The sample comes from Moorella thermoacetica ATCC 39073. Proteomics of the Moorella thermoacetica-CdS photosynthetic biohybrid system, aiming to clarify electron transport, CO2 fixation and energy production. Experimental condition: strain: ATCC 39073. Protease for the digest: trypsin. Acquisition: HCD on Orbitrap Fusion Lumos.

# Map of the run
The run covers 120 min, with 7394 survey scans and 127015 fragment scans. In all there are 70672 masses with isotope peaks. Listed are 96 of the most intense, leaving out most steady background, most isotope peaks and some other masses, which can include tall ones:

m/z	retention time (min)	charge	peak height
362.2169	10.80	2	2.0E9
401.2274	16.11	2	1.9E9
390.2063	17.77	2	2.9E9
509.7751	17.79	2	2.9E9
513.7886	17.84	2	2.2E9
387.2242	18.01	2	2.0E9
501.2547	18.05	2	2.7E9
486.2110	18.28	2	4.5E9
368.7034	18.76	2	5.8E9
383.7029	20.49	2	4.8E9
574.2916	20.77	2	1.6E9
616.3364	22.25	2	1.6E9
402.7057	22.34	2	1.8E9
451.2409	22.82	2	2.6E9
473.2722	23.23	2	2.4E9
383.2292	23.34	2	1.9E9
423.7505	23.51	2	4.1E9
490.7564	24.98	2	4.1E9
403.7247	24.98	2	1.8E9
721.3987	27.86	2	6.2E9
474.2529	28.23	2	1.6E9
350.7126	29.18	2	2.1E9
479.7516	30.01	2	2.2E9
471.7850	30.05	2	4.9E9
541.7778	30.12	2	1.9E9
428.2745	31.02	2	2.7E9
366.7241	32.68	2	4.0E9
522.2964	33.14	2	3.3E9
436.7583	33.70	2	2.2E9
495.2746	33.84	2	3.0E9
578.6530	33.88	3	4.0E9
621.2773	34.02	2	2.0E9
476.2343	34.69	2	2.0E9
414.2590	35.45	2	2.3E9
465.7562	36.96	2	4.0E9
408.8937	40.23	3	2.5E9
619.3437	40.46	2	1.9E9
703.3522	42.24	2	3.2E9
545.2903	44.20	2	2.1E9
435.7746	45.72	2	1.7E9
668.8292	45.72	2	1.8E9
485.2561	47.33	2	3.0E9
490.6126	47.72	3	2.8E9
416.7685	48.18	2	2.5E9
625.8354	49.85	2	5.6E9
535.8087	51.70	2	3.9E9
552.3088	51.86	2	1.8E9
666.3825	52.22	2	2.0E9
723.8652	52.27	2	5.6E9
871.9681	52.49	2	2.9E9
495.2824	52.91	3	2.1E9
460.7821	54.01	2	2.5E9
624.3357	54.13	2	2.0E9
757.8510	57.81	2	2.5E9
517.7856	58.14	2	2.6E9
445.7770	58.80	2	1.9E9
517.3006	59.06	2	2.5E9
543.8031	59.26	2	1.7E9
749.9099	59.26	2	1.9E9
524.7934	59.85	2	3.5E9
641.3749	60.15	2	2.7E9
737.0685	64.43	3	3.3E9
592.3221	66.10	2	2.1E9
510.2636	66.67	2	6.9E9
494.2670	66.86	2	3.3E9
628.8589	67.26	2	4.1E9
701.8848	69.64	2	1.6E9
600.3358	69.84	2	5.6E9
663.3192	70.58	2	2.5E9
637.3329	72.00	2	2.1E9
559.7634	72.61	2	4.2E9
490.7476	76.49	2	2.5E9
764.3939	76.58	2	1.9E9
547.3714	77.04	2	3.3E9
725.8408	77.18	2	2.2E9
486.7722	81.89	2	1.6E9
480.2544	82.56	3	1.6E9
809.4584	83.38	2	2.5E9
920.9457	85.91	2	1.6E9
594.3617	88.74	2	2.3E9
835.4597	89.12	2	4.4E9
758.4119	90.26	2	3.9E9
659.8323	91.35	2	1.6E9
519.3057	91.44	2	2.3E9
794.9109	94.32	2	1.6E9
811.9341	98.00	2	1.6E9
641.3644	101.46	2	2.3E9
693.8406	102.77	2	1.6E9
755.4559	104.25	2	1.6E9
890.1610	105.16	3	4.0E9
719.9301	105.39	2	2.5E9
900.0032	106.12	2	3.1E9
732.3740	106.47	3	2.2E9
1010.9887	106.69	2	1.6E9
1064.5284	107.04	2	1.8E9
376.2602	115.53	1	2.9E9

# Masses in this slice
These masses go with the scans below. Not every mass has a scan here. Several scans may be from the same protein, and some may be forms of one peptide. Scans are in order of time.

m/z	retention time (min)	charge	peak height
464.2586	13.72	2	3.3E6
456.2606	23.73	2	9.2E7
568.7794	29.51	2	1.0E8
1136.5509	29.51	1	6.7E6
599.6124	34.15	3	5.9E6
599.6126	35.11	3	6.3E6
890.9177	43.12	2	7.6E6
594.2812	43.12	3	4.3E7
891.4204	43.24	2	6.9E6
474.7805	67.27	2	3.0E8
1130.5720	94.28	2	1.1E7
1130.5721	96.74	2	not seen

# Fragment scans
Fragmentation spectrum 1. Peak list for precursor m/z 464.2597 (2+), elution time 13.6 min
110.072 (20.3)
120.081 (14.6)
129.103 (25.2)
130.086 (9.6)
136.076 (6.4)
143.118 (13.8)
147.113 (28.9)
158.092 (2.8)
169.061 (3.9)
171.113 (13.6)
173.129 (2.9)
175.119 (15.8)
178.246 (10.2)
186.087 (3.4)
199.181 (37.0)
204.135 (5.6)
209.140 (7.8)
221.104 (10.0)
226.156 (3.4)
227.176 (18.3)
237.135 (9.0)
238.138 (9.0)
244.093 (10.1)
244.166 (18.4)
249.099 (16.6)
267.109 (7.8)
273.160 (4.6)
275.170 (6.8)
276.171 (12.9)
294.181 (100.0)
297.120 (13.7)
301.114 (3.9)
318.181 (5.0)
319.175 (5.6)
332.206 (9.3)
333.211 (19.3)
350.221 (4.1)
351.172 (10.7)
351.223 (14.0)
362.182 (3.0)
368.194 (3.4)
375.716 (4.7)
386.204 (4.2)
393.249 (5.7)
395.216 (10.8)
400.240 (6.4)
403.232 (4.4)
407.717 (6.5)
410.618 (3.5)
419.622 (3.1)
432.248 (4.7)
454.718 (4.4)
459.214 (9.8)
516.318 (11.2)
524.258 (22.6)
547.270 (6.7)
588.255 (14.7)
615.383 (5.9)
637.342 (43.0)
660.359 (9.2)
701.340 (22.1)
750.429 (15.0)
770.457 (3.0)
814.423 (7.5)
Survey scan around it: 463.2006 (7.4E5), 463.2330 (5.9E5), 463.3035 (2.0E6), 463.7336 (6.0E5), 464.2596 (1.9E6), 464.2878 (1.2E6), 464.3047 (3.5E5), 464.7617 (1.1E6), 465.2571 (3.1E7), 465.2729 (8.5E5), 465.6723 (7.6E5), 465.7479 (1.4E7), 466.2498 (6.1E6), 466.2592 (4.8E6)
ID: ILIEHM[+15.9949]R (confidence 98%)
Identified fragments:
175.12: y1
459.21: y3
588.26: y4
701.34: y5
351.17: y5++
814.42: y6
407.72: y6++
227.18: b2
158.09: y1-NH3
395.22: y3-CH4SO
524.26: y4-CH4SO
637.34: y5-CH4SO
319.18: y5-CH4SO++
750.43: y6-CH4SO
375.72: y6-CH4SO++
368.19: b6-H2O++
199.18: a2
110.07: imm H
Looks chimeric with: EGQVLQAGK [z=2] - y1 147.11, y2 204.14, y3 275.17, y4 403.23, y5 516.32, y6 615.38

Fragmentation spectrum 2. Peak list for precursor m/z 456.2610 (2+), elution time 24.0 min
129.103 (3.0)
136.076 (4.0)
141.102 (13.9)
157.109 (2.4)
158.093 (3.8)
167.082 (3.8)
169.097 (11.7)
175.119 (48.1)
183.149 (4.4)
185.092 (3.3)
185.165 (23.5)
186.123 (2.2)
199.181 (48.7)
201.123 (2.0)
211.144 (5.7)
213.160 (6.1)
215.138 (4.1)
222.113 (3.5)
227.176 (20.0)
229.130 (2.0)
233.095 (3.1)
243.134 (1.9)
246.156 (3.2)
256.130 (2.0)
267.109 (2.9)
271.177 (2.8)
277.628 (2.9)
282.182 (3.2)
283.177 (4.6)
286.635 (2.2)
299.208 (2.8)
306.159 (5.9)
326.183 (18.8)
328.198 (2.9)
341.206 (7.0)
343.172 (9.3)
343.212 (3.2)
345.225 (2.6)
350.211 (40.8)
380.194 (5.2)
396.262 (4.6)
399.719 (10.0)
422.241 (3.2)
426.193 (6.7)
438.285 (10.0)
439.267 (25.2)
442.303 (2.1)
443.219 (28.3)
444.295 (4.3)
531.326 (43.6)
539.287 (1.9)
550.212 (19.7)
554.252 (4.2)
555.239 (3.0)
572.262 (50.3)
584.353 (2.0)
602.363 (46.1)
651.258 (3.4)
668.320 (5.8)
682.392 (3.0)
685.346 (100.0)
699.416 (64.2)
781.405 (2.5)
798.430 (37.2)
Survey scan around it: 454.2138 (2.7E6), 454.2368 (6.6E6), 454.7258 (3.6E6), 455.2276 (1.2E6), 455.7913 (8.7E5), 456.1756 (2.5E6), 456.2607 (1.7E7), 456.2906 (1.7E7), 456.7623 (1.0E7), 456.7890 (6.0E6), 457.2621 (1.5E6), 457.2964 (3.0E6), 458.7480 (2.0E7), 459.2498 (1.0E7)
Compared with scan 1, the neutral mass is about 16.00 Da lighter. Recurring here: scan 1's b2 and y1. Shifted by that mass, divided by the ion's charge: scan 1's y3 to 443.22, y4 to 572.26, y5 to 685.35, y6 to 798.43, y6++ to 399.72.
ID: ILIEHMR (confidence 99%)
Identified fragments:
175.12: y1
306.16: y2
443.22: y3
572.26: y4
286.64: y4++
685.35: y5
798.43: y6
399.72: y6++
227.18: b2
157.11: y1-H2O
158.09: y1-NH3
426.19: y3-NH3
554.25: y4-H2O
555.24: y4-NH3
277.63: y4-H2O++
668.32: y5-NH3
781.41: y6-NH3
199.18: a2
215.14: int(IE-CO)
243.13: int(IE)
267.11: int(EH)
380.19: int(IEH)

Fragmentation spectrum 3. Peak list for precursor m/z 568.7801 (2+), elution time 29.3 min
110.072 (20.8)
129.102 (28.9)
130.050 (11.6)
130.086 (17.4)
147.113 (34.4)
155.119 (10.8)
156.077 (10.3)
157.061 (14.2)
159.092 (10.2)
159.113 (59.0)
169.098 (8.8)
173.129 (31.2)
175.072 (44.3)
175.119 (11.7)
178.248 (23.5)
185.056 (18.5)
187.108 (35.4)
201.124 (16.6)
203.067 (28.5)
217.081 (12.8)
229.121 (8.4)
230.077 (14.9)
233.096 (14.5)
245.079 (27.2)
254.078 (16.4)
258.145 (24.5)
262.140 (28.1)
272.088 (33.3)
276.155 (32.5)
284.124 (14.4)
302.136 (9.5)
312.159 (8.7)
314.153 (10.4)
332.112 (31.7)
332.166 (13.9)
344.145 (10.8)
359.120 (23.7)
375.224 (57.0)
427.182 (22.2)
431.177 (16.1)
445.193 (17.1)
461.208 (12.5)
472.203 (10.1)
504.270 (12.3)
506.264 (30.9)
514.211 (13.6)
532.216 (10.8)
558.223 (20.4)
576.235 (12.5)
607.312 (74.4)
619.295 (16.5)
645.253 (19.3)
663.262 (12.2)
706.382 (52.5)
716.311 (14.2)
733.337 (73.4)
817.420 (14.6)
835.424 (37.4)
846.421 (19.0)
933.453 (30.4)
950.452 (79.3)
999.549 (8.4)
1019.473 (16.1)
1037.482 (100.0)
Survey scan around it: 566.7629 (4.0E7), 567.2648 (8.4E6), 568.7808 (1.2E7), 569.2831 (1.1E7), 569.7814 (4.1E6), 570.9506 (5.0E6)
ID: VSDEVTMVEK (confidence 99%)
Identified fragments:
147.11: y1
276.16: y2
375.22: y3
506.26: y4
607.31: y5
706.38: y6
835.42: y7
950.45: y8
1037.48: y9
187.11: b2
302.14: b3
431.18: b4
129.10: y1-H2O
130.09: y1-NH3
258.15: y2-H2O
817.42: y7-H2O
1019.47: y9-H2O
169.10: b2-H2O
284.12: b3-H2O
159.11: a2
173.13: int(VT-CO)
201.12: int(VT)
217.08: int(DE-CO)
233.10: int(TM)
245.08: int(DE)
314.15: int(VTM-H2O)
332.11: int(SDE)
332.17: int(VTM)
344.15: int(DEV)
445.19: int(DEVT)
461.21: int(EVTM)
Looks chimeric with: DSSINDEIDK [z=2] - b2 203.07, y2 262.14, y4 504.27, y5 619.30, y6 733.34, y7 846.42, y8 933.45

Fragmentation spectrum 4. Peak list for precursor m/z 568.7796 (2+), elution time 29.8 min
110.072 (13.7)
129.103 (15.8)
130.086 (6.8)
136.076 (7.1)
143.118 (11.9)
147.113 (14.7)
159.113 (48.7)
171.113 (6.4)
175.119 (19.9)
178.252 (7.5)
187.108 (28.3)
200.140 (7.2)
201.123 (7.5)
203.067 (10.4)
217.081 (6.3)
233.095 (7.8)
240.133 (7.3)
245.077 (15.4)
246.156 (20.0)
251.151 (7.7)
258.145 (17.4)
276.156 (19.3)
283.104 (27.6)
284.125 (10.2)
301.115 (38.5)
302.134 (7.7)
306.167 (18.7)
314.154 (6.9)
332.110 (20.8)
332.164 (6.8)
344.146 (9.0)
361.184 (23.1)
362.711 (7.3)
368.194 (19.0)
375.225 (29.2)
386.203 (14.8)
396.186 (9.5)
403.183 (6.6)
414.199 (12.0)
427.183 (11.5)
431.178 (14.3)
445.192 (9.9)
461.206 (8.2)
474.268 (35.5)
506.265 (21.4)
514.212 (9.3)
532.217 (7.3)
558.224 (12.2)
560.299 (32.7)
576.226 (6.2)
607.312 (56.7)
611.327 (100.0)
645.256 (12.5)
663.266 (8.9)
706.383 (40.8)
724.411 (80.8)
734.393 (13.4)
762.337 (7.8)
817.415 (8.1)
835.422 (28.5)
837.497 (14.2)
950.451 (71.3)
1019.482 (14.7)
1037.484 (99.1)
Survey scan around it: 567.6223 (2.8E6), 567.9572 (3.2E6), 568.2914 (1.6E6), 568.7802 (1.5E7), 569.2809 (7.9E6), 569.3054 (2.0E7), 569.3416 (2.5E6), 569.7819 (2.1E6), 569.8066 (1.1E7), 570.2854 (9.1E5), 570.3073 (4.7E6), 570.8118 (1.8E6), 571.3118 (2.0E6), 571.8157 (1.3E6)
Same precursor as scan 3 and at about the same time. The peaks in common include scan 3's y2, y3, y4, y5, y6, y7, y8 and y9.
ID: VSDEVTMVEK (confidence 99%)
Identified fragments:
147.11: y1
276.16: y2
375.23: y3
506.27: y4
607.31: y5
706.38: y6
835.42: y7
950.45: y8
1037.48: y9
187.11: b2
302.13: b3
431.18: b4
762.34: b7
129.10: y1-H2O
130.09: y1-NH3
258.15: y2-H2O
817.42: y7-H2O
1019.48: y9-H2O
284.13: b3-H2O
159.11: a2
403.18: a4
201.12: int(VT)
203.07: int(SD)
217.08: int(DE-CO)
233.10: int(TM)
245.08: int(DE)
314.15: int(VTM-H2O)
332.11: int(SDE)
332.16: int(VTM)
344.15: int(DEV)
445.19: int(DEVT)
461.21: int(EVTM)

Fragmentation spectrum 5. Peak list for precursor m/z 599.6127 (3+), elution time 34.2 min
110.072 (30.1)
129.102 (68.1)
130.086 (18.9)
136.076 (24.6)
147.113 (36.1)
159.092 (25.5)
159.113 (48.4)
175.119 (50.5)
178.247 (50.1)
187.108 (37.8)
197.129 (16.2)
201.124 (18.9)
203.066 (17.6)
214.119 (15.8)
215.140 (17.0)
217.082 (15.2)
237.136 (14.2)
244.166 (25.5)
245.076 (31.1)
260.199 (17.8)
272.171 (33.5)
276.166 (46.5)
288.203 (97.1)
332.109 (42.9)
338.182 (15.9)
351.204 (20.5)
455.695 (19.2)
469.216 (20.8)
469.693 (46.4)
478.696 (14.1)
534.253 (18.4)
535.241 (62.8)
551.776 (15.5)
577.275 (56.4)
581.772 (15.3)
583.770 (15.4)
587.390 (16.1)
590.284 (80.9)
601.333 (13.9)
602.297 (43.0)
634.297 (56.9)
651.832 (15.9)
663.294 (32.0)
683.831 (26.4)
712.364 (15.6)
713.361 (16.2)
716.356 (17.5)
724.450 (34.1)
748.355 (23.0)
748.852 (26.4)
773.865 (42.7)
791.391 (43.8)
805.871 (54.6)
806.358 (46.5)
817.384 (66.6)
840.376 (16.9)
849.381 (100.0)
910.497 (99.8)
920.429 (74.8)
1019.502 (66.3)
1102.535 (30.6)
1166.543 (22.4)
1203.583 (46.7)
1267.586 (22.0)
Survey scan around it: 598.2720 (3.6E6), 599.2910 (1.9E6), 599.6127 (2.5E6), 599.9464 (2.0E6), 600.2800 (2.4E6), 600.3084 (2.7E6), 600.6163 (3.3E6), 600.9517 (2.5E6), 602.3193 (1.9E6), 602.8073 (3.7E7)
Against scan 3, the neutral mass is about 660.27 Da heavier. Recurring here: scan 3's b2. Shifted by that mass: that scan's y4 to 1166.54 (y9 here), y5 to 1267.59 (y10 here).
ID: VSDEVTM[+15.9949]VEKEEETR (confidence 99%)
Identified fragments:
175.12: y1
276.17: y2
534.25: y4
663.29: y5
791.39: y6
920.43: y7
1019.50: y8
1166.54: y9
583.77: y9++
1267.59: y10
634.30: y10++
683.83: y11++
748.36: y12++
805.87: y13++
849.38: y14++
187.11: b2
1102.54: y9-CH4SO
551.78: y9-CH4SO++
1203.58: y10-CH4SO
602.30: y10-CH4SO++
651.83: y11-CH4SO++
716.36: y12-CH4SO++
773.87: y13-CH4SO++
817.38: y14-CH4SO++
840.38: y14-H2O++
159.11: a2
332.11: int(SDE)
748.85: y12++ 13C

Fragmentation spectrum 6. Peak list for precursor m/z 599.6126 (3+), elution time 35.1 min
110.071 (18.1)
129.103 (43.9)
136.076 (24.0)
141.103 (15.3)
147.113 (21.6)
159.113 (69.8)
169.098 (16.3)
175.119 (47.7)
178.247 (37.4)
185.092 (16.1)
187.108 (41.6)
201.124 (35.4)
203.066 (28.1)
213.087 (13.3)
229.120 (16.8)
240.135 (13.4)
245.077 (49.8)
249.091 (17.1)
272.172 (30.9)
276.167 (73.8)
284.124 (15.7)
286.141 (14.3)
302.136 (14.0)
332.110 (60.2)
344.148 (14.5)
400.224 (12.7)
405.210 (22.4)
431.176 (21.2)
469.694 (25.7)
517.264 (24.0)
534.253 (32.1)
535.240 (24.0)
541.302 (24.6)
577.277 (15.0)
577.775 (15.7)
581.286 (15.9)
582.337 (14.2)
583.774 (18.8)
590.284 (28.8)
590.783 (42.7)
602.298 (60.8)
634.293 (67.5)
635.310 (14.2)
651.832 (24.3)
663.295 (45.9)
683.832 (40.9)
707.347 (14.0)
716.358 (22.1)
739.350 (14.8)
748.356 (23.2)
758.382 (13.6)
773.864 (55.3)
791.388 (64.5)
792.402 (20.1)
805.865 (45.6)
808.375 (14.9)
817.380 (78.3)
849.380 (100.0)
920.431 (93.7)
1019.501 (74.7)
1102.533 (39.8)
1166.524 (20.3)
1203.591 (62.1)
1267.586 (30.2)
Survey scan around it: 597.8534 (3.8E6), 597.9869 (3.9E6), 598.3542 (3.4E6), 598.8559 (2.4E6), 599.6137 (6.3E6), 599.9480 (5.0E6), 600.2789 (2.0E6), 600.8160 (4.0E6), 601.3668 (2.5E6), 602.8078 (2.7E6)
Same precursor as scan 5. Shared peaks include scan 5's y9, y9++, y10, y10++, y11++, y12++, y13++ and y14++.
ID: VSDEVTM[+15.9949]VEKEEETR (confidence 99%)
Identified fragments:
175.12: y1
276.17: y2
405.21: y3
534.25: y4
663.30: y5
791.39: y6
920.43: y7
1019.50: y8
1166.52: y9
583.77: y9++
1267.59: y10
634.29: y10++
683.83: y11++
748.36: y12++
805.87: y13++
849.38: y14++
187.11: b2
302.14: b3
431.18: b4
1102.53: y9-CH4SO
1203.59: y10-CH4SO
602.30: y10-CH4SO++
651.83: y11-CH4SO++
739.35: y12-H2O++
773.86: y13-CH4SO++
817.38: y14-CH4SO++
169.10: b2-H2O
284.12: b3-H2O
159.11: a2
201.12: int(VT)
203.07: int(SD)
229.12: int(EV)
245.08: int(DE)
249.09: int(TM[+15.9949])
332.11: int(SDE)
344.15: int(DEV)

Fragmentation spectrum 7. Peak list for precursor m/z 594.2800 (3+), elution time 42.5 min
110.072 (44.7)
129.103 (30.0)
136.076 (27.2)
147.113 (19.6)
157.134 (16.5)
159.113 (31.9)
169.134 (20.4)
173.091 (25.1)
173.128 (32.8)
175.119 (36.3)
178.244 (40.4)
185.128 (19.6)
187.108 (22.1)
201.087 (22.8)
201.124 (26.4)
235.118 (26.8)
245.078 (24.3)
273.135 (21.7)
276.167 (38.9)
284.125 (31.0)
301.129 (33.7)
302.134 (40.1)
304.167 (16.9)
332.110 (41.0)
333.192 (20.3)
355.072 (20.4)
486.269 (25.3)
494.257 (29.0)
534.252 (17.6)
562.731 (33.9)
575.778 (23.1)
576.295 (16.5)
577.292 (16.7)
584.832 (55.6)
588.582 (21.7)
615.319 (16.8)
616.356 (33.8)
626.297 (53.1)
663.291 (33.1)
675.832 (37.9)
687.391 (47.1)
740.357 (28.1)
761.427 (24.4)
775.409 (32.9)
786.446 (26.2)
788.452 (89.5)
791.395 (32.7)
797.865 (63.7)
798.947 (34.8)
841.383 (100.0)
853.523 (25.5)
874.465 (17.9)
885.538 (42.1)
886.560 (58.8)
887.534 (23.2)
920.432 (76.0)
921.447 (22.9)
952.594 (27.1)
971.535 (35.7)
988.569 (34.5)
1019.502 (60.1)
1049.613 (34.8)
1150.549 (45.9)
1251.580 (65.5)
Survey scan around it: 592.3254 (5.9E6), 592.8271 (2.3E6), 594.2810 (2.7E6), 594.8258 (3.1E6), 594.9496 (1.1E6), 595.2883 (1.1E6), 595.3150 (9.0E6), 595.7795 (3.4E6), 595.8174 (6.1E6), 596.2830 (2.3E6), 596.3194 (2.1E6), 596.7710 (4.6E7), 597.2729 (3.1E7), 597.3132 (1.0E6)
Compared with scan 6, the neutral mass is about 16.00 Da lighter. Recurring here: that scan's b3, y1, y2, y4, y5, y6, y7 and y8. Moved by the same mass, divided by the ion's charge: that scan's y9 to 1150.55, y9++ to 575.78, y10 to 1251.58, y10++ to 626.30, y11++ to 675.83.
ID: VSDEVTMVEKEEETR (confidence 99%)
Identified fragments:
175.12: y1
276.17: y2
534.25: y4
663.29: y5
791.40: y6
920.43: y7
1019.50: y8
1150.55: y9
575.78: y9++
1251.58: y10
626.30: y10++
675.83: y11++
740.36: y12++
797.87: y13++
841.38: y14++
187.11: b2
302.13: b3
284.13: b3-H2O
159.11: a2
332.11: int(SDE)

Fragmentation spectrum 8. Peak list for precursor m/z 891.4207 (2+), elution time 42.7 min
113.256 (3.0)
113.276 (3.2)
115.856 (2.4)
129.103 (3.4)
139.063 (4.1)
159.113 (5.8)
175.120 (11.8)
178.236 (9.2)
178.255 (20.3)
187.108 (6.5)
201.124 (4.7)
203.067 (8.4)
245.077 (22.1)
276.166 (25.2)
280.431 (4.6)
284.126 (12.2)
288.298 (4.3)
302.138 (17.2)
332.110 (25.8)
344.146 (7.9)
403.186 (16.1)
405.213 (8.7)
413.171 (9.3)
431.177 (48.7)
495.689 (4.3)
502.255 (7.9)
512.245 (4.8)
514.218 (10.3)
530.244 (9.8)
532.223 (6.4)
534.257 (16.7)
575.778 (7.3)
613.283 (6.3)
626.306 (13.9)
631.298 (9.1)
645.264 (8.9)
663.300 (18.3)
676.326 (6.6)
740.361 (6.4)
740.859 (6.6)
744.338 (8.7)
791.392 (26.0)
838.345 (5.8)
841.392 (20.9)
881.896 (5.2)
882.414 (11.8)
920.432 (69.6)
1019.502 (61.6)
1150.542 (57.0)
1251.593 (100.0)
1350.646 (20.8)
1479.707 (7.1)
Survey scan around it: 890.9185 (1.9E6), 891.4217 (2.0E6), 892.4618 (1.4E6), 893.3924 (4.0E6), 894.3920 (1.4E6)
ID: VSDEVTMVEKEEETR at M+1 (confidence 99%)
Identified fragments:
175.12: y1
276.17: y2
405.21: y3
534.26: y4
663.30: y5
791.39: y6
920.43: y7
1019.50: y8
1150.54: y9
575.78: y9++
1251.59: y10
626.31: y10++
1350.65: y11
1479.71: y12
740.36: y12++
841.39: y14++
187.11: b2
302.14: b3
431.18: b4
530.24: b5
631.30: b6
284.13: b3-H2O
413.17: b4-H2O
512.25: b5-H2O
613.28: b6-H2O
744.34: b7-H2O
159.11: a2
403.19: a4
502.26: a5
881.90: prec-H2O++
882.41: prec-NH3++
201.12: int(VT)
203.07: int(SD)
245.08: int(DE)
332.11: int(SDE)
344.15: int(DEV)
740.86: y12++ 13C

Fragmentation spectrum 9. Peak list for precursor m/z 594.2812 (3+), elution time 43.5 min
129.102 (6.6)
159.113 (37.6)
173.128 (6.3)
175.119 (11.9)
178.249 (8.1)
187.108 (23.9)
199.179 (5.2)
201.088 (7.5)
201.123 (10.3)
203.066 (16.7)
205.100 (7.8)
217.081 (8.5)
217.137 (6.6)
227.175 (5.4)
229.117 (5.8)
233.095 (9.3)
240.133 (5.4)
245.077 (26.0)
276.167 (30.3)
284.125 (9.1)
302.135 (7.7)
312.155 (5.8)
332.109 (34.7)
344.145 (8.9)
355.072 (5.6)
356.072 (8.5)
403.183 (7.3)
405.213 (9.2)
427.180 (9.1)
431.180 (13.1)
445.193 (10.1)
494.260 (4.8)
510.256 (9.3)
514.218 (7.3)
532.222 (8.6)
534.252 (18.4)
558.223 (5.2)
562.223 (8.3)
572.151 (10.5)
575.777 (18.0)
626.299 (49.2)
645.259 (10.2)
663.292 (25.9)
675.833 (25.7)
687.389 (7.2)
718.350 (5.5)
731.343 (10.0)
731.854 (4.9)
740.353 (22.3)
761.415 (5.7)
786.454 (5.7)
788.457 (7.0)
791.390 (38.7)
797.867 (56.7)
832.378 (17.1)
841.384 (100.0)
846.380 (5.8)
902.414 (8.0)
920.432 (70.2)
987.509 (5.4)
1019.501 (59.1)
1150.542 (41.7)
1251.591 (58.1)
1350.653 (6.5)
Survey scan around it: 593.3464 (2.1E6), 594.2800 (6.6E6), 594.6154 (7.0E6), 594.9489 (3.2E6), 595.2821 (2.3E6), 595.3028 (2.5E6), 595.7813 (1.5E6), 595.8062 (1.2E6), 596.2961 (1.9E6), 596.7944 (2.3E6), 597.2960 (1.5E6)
Same precursor as scan 7. Shared peaks include that scan's y9, y9++, y10, y10++, y11++, y12++, y13++ and y14++.
ID: VSDEVTMVEKEEETR (confidence 99%)
Identified fragments:
175.12: y1
276.17: y2
405.21: y3
534.25: y4
663.29: y5
791.39: y6
920.43: y7
1019.50: y8
510.26: y8++
1150.54: y9
575.78: y9++
1251.59: y10
626.30: y10++
1350.65: y11
675.83: y11++
740.35: y12++
797.87: y13++
841.38: y14++
187.11: b2
302.14: b3
431.18: b4
902.41: y7-H2O
731.34: y12-H2O++
832.38: y14-H2O++
284.13: b3-H2O
159.11: a2
403.18: a4
173.13: int(VT-CO)
201.12: int(VT)
203.07: int(SD)
205.10: int(TM-CO)
217.08: int(DE-CO)
229.12: int(EV)
233.10: int(TM)
245.08: int(DE)
332.11: int(SDE)
344.15: int(DEV)
445.19: int(DEVT)

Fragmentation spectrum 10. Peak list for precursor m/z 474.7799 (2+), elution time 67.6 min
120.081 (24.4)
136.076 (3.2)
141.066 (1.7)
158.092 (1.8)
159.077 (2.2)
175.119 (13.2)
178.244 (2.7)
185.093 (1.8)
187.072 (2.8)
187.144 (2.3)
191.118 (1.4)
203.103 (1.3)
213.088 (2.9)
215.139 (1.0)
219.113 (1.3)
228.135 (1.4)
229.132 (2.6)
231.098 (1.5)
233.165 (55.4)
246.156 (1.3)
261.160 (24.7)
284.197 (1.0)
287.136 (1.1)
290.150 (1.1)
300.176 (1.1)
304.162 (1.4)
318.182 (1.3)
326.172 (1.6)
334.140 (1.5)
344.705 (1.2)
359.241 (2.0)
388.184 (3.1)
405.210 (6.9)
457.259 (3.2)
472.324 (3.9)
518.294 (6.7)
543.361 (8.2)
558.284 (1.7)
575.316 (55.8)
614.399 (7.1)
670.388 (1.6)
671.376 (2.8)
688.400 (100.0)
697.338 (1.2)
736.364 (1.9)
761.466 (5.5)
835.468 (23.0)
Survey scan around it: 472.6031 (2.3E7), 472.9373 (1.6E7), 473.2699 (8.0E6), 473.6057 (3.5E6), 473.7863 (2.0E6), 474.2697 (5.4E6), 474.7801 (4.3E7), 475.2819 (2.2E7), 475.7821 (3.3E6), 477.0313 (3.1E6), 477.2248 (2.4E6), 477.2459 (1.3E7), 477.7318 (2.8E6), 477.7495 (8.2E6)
ID: LFLGLTER (confidence 99%)
Identified fragments:
175.12: y1
304.16: y2
405.21: y3
518.29: y4
575.32: y5
688.40: y6
344.71: y6++
835.47: y7
261.16: b2
158.09: y1-NH3
287.14: y2-NH3
388.18: y3-NH3
558.28: y5-NH3
670.39: y6-H2O
671.38: y6-NH3
233.17: a2
187.14: int(LT-CO)
203.10: int(TE-CO)
213.09: int(TE-H2O)
215.14: int(LT)
231.10: int(TE)
284.20: int(LGL)
318.18: int(FLG)
120.08: imm F
Looks chimeric with: GEFAALLAR [z=2] - b2 187.07, y2 246.16, b3 334.14, y3 359.24, y4 472.32, y5 543.36, y6 614.40, y7 761.47

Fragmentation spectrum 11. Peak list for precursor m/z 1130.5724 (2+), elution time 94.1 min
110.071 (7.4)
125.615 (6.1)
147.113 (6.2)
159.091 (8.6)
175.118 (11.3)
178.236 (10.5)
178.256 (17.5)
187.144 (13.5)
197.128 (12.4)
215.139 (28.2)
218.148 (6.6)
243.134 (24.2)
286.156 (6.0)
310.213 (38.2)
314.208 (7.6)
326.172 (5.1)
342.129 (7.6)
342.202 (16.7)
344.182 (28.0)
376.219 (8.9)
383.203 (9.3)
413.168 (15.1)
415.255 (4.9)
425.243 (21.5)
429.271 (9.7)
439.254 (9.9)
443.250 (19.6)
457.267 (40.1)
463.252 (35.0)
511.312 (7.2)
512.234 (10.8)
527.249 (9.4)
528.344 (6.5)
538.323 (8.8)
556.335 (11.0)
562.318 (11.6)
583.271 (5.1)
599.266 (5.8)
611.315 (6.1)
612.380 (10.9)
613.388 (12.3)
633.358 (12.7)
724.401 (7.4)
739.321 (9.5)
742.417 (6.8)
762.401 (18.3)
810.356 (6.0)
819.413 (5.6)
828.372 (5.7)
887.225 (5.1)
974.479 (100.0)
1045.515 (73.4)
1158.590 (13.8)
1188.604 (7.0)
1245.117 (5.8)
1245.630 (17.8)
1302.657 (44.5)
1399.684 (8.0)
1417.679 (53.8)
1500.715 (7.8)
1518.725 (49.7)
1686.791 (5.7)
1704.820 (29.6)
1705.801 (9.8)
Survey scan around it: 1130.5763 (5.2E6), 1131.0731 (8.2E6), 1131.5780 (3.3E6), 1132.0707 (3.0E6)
ID: LTLEVWTDGSIAPDEAVSSAAK (confidence 99%)
Identified fragments:
147.11: y1
218.15: y2
376.22: y4
463.25: y5
562.32: y6
633.36: y7
762.40: y8
974.48: y10
1045.52: y11
1158.59: y12
1245.63: y13
1302.66: y14
1417.68: y15
1518.73: y16
1704.82: y17
215.14: b2
457.27: b4
556.34: b5
742.42: b6
1399.68: y15-H2O
1500.72: y16-H2O
1686.79: y17-H2O
197.13: b2-H2O
310.21: b3-H2O
439.25: b4-H2O
538.32: b5-H2O
724.40: b6-H2O
187.14: a2
429.27: a4
243.13: int(LE)
286.16: int(VW)
326.17: int(TLE-H2O)
342.13: int(PDE)
342.20: int(LEV)
344.18: int(TLE)
413.17: int(APDE)
443.25: int(TLEV)
512.23: int(PDEAV)
599.27: int(PDEAVS)
159.09: imm W

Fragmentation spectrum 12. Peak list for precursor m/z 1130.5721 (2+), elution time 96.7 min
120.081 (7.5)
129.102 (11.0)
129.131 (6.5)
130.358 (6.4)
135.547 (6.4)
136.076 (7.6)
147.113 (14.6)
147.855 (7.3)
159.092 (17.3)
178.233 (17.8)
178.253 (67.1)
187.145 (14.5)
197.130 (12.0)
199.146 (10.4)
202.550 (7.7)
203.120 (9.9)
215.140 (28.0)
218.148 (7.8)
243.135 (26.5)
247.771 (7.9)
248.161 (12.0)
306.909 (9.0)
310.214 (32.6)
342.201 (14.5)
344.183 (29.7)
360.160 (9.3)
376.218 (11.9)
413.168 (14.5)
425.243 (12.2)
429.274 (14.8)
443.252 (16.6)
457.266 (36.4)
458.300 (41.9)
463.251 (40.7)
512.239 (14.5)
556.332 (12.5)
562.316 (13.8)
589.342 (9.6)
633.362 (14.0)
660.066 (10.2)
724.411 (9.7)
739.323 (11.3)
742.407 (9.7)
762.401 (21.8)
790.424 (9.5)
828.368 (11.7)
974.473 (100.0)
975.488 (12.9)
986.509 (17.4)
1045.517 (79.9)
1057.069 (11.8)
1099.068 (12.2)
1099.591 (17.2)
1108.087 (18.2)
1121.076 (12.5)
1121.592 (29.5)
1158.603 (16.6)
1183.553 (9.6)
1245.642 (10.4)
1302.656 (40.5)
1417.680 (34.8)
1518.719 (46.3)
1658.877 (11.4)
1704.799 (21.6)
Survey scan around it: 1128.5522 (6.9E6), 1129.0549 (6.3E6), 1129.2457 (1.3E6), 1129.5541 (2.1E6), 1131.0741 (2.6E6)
The same precursor as scan 11, but 3 min later. The peaks in common include scan 11's y10, y11, y12, y13, y14, y15, y16 and y17.
ID: LTLEVWTDGSIAPDEAVSSAAK (confidence 99%)
Identified fragments:
147.11: y1
218.15: y2
376.22: y4
463.25: y5
562.32: y6
633.36: y7
762.40: y8
974.47: y10
1045.52: y11
1158.60: y12
1245.64: y13
1302.66: y14
1417.68: y15
1518.72: y16
1704.80: y17
215.14: b2
457.27: b4
556.33: b5
742.41: b6
129.10: y1-H2O
197.13: b2-H2O
310.21: b3-H2O
724.41: b6-H2O
187.15: a2
429.27: a4
243.14: int(LE)
342.20: int(LEV)
344.18: int(TLE)
413.17: int(APDE)
443.25: int(TLEV)
512.24: int(PDEAV)
159.09: imm W

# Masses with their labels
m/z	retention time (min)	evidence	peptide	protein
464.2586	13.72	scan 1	ILIEHM[+15.9949]R	rpoA
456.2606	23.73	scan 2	ILIEHMR	rpoA
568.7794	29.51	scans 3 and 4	VSDEVTMVEK	rpoA
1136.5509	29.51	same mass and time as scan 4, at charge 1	VSDEVTMVEK	rpoA
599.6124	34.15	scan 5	VSDEVTM[+15.9949]VEKEEETR	rpoA
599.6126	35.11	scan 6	VSDEVTM[+15.9949]VEKEEETR	rpoA
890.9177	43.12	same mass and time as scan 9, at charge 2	VSDEVTMVEKEEETR	rpoA
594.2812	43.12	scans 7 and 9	VSDEVTMVEKEEETR	rpoA
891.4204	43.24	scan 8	VSDEVTMVEKEEETR at M+1	rpoA
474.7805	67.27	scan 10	LFLGLTER	rpoA
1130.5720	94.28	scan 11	LTLEVWTDGSIAPDEAVSSAAK	rpoA
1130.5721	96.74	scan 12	LTLEVWTDGSIAPDEAVSSAAK	rpoA

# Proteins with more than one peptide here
- Scans 1, 2, 3, 4, 5, 6, 7, 8, 9, 10, 11 and 12: 5 peptides of DNA-directed RNA polymerase subunit alpha (rpoA, Q2RFS6). These scans cover residues 192-243 of its 313 residues.